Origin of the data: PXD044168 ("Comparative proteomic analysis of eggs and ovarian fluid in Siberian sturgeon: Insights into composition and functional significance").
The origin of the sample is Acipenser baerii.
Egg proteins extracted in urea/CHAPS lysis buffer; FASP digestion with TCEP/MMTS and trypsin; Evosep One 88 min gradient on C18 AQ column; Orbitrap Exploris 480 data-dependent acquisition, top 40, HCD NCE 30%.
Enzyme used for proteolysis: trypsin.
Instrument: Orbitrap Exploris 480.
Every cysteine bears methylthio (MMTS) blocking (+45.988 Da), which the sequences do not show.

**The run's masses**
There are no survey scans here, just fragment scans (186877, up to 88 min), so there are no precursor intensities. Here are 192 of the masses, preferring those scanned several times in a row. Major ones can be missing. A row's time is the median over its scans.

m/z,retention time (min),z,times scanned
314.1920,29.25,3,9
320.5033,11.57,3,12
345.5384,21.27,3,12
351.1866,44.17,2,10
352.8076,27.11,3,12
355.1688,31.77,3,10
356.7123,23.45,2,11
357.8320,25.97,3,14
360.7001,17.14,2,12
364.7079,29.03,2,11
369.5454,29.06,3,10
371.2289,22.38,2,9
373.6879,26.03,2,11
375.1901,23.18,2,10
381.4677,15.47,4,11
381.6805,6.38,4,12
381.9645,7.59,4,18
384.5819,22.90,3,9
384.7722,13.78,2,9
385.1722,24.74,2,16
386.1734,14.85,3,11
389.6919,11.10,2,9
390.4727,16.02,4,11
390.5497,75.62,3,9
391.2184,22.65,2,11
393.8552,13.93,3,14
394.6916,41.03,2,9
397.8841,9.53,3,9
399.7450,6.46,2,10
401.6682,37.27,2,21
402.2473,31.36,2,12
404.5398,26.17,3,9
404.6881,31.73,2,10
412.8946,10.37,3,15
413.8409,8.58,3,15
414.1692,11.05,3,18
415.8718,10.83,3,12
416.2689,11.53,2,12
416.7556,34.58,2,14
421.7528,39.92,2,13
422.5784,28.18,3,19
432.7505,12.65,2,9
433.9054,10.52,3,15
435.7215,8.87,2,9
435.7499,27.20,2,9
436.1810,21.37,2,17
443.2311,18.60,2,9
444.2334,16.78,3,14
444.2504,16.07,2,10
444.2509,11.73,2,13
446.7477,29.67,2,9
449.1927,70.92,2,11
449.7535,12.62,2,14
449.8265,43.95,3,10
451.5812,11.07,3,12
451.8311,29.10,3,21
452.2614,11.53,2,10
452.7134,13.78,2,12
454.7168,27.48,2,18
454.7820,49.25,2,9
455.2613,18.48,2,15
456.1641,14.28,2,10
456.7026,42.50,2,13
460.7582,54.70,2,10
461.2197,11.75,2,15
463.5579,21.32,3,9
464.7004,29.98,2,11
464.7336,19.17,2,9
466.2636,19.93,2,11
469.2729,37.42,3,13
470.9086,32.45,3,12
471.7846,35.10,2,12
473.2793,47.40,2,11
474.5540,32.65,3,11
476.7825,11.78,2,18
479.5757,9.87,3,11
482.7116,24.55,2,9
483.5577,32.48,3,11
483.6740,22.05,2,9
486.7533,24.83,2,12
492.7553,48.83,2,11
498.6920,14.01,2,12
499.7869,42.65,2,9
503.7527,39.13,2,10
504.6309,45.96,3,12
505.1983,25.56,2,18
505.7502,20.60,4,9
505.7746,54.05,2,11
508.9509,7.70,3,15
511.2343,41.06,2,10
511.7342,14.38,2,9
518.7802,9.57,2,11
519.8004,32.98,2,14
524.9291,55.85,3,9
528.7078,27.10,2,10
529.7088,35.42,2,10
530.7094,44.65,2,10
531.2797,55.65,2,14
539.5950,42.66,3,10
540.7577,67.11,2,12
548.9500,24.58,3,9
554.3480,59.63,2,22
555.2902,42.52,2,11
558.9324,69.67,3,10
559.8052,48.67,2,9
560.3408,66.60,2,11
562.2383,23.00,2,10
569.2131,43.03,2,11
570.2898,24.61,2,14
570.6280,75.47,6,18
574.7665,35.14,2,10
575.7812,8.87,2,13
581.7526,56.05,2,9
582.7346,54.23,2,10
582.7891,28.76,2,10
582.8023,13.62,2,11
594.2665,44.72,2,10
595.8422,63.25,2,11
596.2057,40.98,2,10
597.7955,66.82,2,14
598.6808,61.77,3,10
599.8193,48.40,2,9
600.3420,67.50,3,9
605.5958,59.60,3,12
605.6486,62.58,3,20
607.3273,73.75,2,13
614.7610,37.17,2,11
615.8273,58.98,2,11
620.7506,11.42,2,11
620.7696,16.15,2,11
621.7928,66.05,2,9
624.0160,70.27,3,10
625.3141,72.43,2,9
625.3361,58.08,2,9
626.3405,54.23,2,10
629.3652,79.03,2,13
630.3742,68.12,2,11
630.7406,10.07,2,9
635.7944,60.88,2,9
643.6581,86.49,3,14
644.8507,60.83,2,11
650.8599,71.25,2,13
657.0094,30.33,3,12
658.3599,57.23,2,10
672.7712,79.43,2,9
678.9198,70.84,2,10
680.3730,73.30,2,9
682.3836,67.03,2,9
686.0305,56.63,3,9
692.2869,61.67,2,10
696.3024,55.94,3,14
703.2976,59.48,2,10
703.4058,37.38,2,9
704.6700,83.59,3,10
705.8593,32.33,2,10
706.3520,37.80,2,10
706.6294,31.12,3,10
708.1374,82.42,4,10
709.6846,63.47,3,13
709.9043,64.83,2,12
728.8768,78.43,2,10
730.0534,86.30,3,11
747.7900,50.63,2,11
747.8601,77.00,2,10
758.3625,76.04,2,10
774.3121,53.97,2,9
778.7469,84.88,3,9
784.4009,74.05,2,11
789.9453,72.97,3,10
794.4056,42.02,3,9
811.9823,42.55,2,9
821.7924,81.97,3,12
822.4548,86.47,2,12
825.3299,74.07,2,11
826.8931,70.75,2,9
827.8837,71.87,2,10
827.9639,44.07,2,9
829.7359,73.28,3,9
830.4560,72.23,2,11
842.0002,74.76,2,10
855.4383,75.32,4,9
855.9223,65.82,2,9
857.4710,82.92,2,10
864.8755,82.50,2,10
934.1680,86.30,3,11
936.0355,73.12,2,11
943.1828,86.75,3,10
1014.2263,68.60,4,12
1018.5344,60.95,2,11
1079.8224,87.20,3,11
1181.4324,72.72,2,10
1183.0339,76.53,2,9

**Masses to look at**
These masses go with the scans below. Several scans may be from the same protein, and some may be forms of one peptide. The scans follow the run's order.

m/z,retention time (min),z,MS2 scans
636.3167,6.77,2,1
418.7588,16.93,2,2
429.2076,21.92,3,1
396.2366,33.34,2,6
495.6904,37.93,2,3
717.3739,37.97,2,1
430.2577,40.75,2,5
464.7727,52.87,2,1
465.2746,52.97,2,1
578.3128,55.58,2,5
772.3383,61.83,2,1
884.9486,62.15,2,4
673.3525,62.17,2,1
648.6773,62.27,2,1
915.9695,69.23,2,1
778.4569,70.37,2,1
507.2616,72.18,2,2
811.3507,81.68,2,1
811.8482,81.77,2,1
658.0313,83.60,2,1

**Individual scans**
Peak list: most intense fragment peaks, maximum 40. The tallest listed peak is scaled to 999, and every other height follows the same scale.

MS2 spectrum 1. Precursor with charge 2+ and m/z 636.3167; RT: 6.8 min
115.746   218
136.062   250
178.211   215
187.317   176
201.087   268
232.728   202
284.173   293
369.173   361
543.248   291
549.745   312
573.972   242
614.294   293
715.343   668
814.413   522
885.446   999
Matches:
#1 EASVAVTASGDHK, very high
Ions assigned: y2 = 284.173, y5 = 543.248, y6 = 614.294, y7 = 715.343, y8 = 814.413, y9 = 885.446, b2 = 201.087, b4-H2O = 369.173

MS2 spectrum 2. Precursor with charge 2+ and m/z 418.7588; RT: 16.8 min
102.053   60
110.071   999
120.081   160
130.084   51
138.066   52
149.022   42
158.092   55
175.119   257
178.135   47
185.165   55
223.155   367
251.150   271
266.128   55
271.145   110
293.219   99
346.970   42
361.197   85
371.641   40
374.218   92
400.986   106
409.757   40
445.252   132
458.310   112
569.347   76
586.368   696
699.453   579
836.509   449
Matches:
#1 HLQLAVR, moderate
Ions assigned: y1 = 175.119, y4 = 458.310, y5 = 586.368, y6 = 699.453, b2 = 251.150, y1-NH3 = 158.092, y5-NH3 = 569.347, b3-H2O = 361.197, a2 = 223.155, p-H2O^2+ = 409.757, p = 836.509, Imm-H = 110.071

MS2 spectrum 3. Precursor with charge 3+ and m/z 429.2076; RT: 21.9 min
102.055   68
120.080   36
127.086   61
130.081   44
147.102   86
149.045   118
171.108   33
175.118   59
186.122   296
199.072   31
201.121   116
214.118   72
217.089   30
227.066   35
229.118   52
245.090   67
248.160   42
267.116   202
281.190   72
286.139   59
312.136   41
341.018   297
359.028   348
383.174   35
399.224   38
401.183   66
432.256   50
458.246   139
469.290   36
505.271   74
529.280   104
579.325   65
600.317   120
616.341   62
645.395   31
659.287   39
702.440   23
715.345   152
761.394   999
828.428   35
Matches: unassigned

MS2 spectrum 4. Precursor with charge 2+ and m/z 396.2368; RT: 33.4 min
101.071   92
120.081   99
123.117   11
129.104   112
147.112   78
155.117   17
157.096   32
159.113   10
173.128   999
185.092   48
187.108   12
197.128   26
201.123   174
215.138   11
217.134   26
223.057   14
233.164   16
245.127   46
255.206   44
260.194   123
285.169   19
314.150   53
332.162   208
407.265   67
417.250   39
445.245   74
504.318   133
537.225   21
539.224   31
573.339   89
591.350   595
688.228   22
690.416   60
Matches:
#1 TVSPFLK, very high
Ions assigned: y1 = 147.112, y2 = 260.194, y3 = 407.265, y4 = 504.318, y5 = 591.350, y6 = 690.416, b2 = 201.123, y5-H2O = 573.339, a2 = 173.128, SP-CO internal = 157.096, VS-CO internal = 159.113, SP internal = 185.092, VS internal = 187.108, PF-CO internal = 217.134, PF internal = 245.127, SPF-H2O internal = 314.150, SPF internal = 332.162, SPFL internal = 445.245, Imm-F = 120.081

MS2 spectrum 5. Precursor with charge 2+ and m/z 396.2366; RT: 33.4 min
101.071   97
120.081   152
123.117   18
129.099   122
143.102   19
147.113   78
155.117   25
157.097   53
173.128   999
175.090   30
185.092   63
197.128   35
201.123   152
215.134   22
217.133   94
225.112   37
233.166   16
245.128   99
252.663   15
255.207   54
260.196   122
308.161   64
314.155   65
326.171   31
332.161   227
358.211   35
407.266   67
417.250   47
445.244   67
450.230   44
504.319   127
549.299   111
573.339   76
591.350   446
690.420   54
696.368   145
Same precursor as scan 4 and at about the same time. Recurring here: scan 4's b2, y1, y2, y3, y4, y5 and y6.
Matches:
#1 TVSPFLK, very high
Ions assigned: y1 = 147.113, y2 = 260.196, y3 = 407.266, y4 = 504.319, y4^2+ = 252.663, y5 = 591.350, y6 = 690.420, b2 = 201.123, y5-H2O = 573.339, a2 = 173.128, SP-CO internal = 157.097, SP internal = 185.092, PF-CO internal = 217.133, PF internal = 245.128, SPF internal = 332.161, PFL internal = 358.211, SPFL internal = 445.244, Imm-F = 120.081

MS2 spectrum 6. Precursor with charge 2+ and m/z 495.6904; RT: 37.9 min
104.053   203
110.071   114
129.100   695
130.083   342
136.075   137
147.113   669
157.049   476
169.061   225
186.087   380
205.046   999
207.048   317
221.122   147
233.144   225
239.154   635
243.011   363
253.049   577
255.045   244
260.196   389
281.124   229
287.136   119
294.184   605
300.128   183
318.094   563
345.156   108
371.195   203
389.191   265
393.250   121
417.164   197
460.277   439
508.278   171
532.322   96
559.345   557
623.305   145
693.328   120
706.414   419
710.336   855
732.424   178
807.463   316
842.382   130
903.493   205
Matches:
#1 CMSDDVFK, very high
Ions assigned: y1 = 147.113, y2 = 294.184, y3 = 393.250, y4 = 508.278, y5 = 623.305, y6 = 710.336, a2 = 253.049, SDD internal = 318.094, SDDV internal = 417.164, Imm-M = 104.053

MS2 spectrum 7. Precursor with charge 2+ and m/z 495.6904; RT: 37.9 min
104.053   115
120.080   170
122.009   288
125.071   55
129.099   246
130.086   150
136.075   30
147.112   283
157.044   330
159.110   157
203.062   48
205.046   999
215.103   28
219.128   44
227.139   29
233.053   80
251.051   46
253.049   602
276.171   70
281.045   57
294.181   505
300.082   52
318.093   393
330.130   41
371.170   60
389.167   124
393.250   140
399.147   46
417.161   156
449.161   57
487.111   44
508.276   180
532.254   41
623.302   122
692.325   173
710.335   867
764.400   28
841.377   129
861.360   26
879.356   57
The same precursor as scan 6 and at about the same time. Shared peaks include that scan's y1, y2, y3, y4, y5 and y6.
Matches:
#1 CMSDDVFK, very high
Ions assigned: y1 = 147.112, y2 = 294.181, y3 = 393.250, y4 = 508.276, y5 = 623.302, y6 = 710.335, y7 = 841.377, b2 = 281.045, y1-NH3 = 130.086, y2-H2O = 276.171, y6-H2O = 692.325, a1 = 122.009, a2 = 253.049, DV internal = 215.103, SDD-H2O internal = 300.082, SDD internal = 318.093, DDV internal = 330.130, SDDV internal = 417.161, Imm-M = 104.053, Imm-F = 120.080

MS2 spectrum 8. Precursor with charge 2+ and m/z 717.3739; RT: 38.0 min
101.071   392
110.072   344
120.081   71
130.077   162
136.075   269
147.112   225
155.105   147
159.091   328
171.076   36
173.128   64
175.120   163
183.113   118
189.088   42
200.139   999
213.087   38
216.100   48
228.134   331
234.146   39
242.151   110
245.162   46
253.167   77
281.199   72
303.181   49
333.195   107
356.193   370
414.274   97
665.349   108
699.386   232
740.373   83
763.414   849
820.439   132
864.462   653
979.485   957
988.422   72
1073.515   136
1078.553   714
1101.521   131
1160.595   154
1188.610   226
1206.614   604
Matches:
#1 NIQVDTPYSIQR, very high
Ions assigned: y1 = 175.120, y2 = 303.181, y6 = 763.414, y7 = 864.462, y8 = 979.485, y9 = 1078.553, y10 = 1206.614, b2 = 228.134, b3 = 356.193, y10-H2O = 1188.610, a2 = 200.139, IQ internal = 242.151, Imm-Q = 101.071, Imm-Y = 136.075

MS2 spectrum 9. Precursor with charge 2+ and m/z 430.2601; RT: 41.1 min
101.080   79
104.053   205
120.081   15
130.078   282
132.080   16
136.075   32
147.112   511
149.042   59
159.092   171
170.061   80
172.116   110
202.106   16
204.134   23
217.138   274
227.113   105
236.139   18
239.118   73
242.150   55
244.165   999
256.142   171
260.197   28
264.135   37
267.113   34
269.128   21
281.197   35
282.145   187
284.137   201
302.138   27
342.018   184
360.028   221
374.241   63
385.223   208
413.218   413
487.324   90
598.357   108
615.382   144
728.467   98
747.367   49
Matches:
#1 EIQNIIK at M+2, high
Ions assigned: y1 = 147.112, y2 = 260.197, y4 = 487.324, y4^2+ = 244.165, y5 = 615.382, y6 = 728.467, y5-NH3 = 598.357

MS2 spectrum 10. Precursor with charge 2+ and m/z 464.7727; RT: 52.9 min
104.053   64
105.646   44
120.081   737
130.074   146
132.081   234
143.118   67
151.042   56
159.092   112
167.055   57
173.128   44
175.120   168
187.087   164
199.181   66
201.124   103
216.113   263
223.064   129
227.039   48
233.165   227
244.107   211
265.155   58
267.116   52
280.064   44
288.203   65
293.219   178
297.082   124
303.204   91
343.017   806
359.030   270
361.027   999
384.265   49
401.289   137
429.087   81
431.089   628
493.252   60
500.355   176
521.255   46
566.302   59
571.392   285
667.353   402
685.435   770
Matches:
#1 GWNAVLLR, very high
Ions assigned: y1 = 175.120, y2 = 288.203, y3 = 401.289, y4 = 500.355, y5 = 571.392, y6 = 685.435, b2 = 244.107, a2 = 216.113, Imm-W = 159.092

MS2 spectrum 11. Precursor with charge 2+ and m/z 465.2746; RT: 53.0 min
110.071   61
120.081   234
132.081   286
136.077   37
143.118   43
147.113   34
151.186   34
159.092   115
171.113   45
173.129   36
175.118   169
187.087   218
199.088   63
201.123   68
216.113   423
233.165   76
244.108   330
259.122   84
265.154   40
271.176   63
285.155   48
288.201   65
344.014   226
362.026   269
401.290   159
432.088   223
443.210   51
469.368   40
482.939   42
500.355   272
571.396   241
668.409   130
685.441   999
Matches:
#1 GWNAVLLR at M+1, very high
Ions assigned: y1 = 175.118, y2 = 288.201, y3 = 401.290, y4 = 500.355, y5 = 571.396, y6 = 685.441, b2 = 244.108, y2-NH3 = 271.176, y6-NH3 = 668.409, a2 = 216.113, AV-CO internal = 143.118, AV internal = 171.113, NAV internal = 285.155, Imm-W = 159.092

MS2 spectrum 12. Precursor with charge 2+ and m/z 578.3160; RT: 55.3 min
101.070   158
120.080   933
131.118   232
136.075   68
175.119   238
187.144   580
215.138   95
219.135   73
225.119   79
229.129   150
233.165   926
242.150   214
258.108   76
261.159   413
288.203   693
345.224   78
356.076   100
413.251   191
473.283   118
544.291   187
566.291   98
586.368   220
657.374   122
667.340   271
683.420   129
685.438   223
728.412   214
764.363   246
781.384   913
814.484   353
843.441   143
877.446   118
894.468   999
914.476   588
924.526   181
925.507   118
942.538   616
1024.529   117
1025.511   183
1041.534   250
Matches:
#1 LFINTYDLR at M+1, very high
Ions assigned: y1 = 175.119, y2 = 288.203, y4 = 566.291, y5 = 667.340, y6 = 781.384, y7 = 894.468, y8 = 1041.534, b2 = 261.159, y6-NH3 = 764.363, y7-NH3 = 877.446, a2 = 233.165, Imm-F = 120.080, Imm-Y = 136.075

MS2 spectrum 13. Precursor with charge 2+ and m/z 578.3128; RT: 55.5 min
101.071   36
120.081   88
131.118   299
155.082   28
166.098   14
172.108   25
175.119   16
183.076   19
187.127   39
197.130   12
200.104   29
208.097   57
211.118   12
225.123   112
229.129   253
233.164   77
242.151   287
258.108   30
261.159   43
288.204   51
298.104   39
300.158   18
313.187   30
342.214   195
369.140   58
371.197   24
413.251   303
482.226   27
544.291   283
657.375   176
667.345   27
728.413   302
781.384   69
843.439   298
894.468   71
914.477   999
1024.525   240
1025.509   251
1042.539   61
Matches:
#1 LFINTYDLR at M+1, high
Ions assigned: y1 = 175.119, y2 = 288.204, y5 = 667.345, y6 = 781.384, y7 = 894.468, b2 = 261.159, a2 = 233.164, Imm-F = 120.081

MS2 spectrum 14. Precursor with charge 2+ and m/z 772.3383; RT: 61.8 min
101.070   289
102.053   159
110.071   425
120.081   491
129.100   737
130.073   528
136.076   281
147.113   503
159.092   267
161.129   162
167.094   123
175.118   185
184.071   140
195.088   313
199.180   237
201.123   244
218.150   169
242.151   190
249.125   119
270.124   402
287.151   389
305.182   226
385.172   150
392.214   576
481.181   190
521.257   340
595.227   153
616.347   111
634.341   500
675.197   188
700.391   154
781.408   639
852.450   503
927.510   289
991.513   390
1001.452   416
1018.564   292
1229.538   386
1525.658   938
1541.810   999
Matches:
#1 QWNNCAFLESSAK, very high
Ions assigned: y1 = 147.113, y2 = 218.150, y3 = 305.182, y4 = 392.214, y5 = 521.257, y6 = 634.341, y7 = 781.408, y8 = 852.450, y9 = 1001.452, y11 = 1229.538, y2-NH3 = 201.123, b5-NH3 = 675.197, a1 = 101.070, a2 = 287.151, Imm-F = 120.081, Imm-W = 159.092

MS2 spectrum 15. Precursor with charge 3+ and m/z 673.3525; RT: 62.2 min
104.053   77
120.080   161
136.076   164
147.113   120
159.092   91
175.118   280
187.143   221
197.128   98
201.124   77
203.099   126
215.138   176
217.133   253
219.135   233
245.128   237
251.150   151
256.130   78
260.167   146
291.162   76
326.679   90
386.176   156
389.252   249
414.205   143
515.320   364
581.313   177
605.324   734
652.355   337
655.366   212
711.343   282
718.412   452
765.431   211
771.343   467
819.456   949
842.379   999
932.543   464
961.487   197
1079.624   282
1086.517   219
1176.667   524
Matches:
#1 IHYENNAPFLTITDITR, very high
Ions assigned: y1 = 175.118, y3 = 389.252, y5 = 605.324, y6 = 718.412, y7 = 819.456, y8 = 932.543, y9 = 1079.624, y10 = 1176.667, b2 = 251.150, b6 = 771.343, b6^2+ = 386.176, b7 = 842.379, b9 = 1086.517, LT-CO internal = 187.143, LT-H2O internal = 197.128, LT internal = 215.138, PF-CO internal = 217.133, PF internal = 245.128, Imm-F = 120.080, Imm-Y = 136.076

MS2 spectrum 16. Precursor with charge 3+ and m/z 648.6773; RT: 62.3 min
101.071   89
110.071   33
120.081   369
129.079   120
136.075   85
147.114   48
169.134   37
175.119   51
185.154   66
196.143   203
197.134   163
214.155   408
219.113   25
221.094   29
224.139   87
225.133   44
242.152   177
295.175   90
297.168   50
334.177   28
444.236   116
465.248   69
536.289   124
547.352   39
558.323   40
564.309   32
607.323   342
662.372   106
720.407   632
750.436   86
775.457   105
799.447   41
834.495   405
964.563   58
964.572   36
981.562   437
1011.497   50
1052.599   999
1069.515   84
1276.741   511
Matches:
#1 LVDHVFDDQVIDSLTVK at M+1, high
Ions assigned: y1 = 147.114, y5 = 547.352, y6 = 662.372, y7 = 775.457, b4 = 465.248, b5 = 564.309, b9 = 1069.515, Imm-Q = 101.071, Imm-H = 110.071, Imm-F = 120.081

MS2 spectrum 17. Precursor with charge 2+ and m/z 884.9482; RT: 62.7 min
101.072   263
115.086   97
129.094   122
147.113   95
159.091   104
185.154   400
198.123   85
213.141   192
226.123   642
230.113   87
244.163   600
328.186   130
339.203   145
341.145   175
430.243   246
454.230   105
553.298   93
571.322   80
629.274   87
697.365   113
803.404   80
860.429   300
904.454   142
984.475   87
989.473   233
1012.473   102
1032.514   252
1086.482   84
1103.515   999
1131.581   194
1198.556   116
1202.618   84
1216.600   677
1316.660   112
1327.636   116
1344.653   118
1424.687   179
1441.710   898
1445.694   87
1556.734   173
Matches: unknown

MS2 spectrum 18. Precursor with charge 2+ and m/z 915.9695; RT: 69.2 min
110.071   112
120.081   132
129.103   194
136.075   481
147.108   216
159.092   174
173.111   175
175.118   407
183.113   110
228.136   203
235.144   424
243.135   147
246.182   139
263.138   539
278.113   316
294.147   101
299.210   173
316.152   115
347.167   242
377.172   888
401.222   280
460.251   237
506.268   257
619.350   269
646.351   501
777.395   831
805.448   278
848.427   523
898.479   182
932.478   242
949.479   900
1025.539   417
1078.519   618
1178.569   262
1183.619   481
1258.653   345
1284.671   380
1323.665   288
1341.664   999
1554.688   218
Matches:
#1 VYNLGTGTGYSVLEMVK, very high
Ions assigned: y2 = 246.182, y4 = 506.268, y5 = 619.350, y7 = 805.448, y9 = 1025.539, y11 = 1183.619, y12 = 1284.671, y13 = 1341.664, b2 = 263.138, y1-H2O = 129.103, y13-H2O = 1323.665, a2 = 235.144, Imm-Y = 136.075

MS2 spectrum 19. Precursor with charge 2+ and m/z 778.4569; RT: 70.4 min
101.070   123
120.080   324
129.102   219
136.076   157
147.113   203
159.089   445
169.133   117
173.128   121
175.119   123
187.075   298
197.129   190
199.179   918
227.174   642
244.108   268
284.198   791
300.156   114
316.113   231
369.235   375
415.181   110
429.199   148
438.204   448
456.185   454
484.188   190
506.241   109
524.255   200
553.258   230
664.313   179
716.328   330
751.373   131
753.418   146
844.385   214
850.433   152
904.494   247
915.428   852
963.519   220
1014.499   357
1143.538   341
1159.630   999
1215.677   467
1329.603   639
Matches:
#1 ILGIPVIVSEQYPK, high
Ions assigned: y1 = 147.113, y7 = 850.433, y8 = 963.519, y10 = 1159.630, b2 = 227.174, b3 = 284.198, y1-H2O = 129.102, a2 = 199.179, Imm-Q = 101.070, Imm-Y = 136.076

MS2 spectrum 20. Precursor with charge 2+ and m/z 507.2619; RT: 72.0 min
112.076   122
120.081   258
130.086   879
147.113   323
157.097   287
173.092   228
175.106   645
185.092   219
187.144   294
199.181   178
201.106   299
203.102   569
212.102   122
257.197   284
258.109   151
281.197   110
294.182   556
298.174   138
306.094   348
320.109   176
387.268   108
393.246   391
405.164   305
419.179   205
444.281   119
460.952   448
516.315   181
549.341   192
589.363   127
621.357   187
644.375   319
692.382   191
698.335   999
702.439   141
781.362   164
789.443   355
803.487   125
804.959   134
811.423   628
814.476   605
Matches:
#1 TTICGVVFK, very high
Ions assigned: y1 = 147.113, y2 = 294.182, y3 = 393.246, y5 = 549.341, y6 = 698.335, y7 = 811.423, b2 = 203.102, y1-NH3 = 130.086, b2-H2O = 185.092, b3-H2O = 298.174, a2 = 175.106, GV internal = 157.097, CGV internal = 306.094, ICG internal = 320.109, CGVV internal = 405.164, ICGV internal = 419.179, Imm-F = 120.081

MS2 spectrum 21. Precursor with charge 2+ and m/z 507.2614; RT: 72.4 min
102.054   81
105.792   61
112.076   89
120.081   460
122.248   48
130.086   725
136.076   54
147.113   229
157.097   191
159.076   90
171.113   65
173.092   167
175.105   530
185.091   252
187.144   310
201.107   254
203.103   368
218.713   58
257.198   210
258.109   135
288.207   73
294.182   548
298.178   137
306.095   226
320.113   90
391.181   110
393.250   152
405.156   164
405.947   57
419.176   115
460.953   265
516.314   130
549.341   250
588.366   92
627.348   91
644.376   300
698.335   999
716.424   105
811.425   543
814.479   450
Same precursor as scan 20 and at about the same time. Recurring here: scan 20's b2, y1, y2, y3, y5, y6 and y7.
Matches:
#1 TTICGVVFK, very high
Ions assigned: y1 = 147.113, y2 = 294.182, y3 = 393.250, y5 = 549.341, y6 = 698.335, y7 = 811.425, b2 = 203.103, y1-NH3 = 130.086, b2-H2O = 185.091, b3-H2O = 298.178, a2 = 175.105, GV internal = 157.097, CGV internal = 306.095, ICG internal = 320.113, ICGV internal = 419.176, Imm-F = 120.081

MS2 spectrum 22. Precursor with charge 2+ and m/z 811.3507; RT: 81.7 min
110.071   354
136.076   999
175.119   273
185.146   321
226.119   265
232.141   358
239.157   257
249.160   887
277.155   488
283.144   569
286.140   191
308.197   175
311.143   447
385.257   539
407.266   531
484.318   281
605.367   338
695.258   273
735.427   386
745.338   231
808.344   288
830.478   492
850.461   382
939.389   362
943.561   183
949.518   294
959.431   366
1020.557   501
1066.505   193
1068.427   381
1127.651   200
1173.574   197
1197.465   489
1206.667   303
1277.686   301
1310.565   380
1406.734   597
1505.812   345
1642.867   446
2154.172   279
Matches:
#1 YFIEEMIQDQCR at M+1, very high
Ions assigned: y1 = 175.119, y5 = 695.258, y6 = 808.344, y7 = 939.389, y8 = 1068.427, y9 = 1197.465, y10 = 1310.565, b2 = 311.143, a2 = 283.144, Imm-Y = 136.076

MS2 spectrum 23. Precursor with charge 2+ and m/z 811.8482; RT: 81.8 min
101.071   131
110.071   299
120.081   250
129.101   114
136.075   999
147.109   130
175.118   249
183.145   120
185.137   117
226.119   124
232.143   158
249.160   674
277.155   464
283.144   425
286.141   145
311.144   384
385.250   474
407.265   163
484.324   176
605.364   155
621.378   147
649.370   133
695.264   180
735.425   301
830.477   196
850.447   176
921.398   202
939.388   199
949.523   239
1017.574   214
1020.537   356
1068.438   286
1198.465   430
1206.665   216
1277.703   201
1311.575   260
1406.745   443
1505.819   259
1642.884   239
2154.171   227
Matches:
#1 YFIEEMIQDQCR at M+2, moderate
Ions assigned: y1 = 175.118, y5 = 695.264, y7 = 939.388, y8 = 1068.438, b2 = 311.144, y7-H2O = 921.398, a2 = 283.144, Imm-Q = 101.071, Imm-F = 120.081, Imm-Y = 136.075

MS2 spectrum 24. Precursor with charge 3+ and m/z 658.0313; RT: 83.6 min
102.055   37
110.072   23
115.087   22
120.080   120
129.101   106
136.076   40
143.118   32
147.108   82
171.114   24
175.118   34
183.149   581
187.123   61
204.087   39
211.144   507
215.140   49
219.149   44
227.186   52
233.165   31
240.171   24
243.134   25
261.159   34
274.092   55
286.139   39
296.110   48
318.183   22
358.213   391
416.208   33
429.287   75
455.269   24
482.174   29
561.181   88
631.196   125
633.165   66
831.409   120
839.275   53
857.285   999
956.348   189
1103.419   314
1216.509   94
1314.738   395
Matches: unidentified

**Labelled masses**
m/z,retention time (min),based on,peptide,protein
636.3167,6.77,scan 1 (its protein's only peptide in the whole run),EASVAVTASGDHK,AAMP (rests on one peptide)
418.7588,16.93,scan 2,HLQLAVR (uncertain),"Histone H2A (A0A444UNK7), if the peptide is right"
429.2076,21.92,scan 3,not assigned,-
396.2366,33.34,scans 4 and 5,TVSPFLK,Lysosome-associated membrane glycoprotein 2 (A0A444TZK7)
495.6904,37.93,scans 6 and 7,CMSDDVFK,Lysosome-associated membrane glycoprotein 2 (A0A444TZK7)
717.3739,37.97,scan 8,NIQVDTPYSIQR,RPN1
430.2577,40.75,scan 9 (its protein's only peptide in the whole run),EIQNIIK at M+2,isoc1 (rests on one peptide)
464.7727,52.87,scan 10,GWNAVLLR,GALE
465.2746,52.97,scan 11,GWNAVLLR at M+1,GALE
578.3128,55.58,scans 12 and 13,LFINTYDLR at M+1,Lysosome-associated membrane glycoprotein 2 (A0A444TZK7)
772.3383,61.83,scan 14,QWNNCAFLESSAK,rap1b
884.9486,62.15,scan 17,not assigned,-
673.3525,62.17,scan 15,IHYENNAPFLTITDITR,RPN1
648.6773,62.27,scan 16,LVDHVFDDQVIDSLTVK at M+1,RPN1
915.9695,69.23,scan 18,VYNLGTGTGYSVLEMVK,GALE
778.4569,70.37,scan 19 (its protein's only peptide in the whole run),ILGIPVIVSEQYPK,isoc1 (rests on one peptide)
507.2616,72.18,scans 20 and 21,TTICGVVFK,PSMB7
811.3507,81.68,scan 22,YFIEEMIQDQCR at M+1,GALE
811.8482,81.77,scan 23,YFIEEMIQDQCR at M+2 (uncertain),"GALE, if the peptide is right"
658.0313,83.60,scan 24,not assigned,-

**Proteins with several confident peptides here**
- Scans 4, 5, 6, 7, 12 and 13: 3 peptides of Lysosome-associated membrane glycoprotein 2 (EOD39_20044, A0A444TZK7, Acipenser ruthenus). These scans cover residues 109-115, 180-187 and 383-391 of its 450 residues.
- Scans 8, 15 and 16: 3 peptides of Dolichyl-diphosphooligosaccharide--protein glycosyltransferase subunit 1 (RPN1, A0AAD8CW15, Acipenser oxyrinchus). These scans cover residues 209-225, 348-364 and 373-384 of its 600 residues.
- Scans 9 and 19: 2 peptides of Isochorismatase domain-containing protein 1 (isoc1, A0AAD8GI30, Acipenser oxyrinchus). These scans cover residues 162-175 and 293-299 of its 311 residues.
- Scans 10, 11, 18 and 22: 3 peptides of UDP-glucose 4-epimerase (GALE, A0AAD8CMG1, Acipenser oxyrinchus). These scans cover residues 162-173, 177-184 and 266-282 of its 350 residues. Scan 23 may belong here too.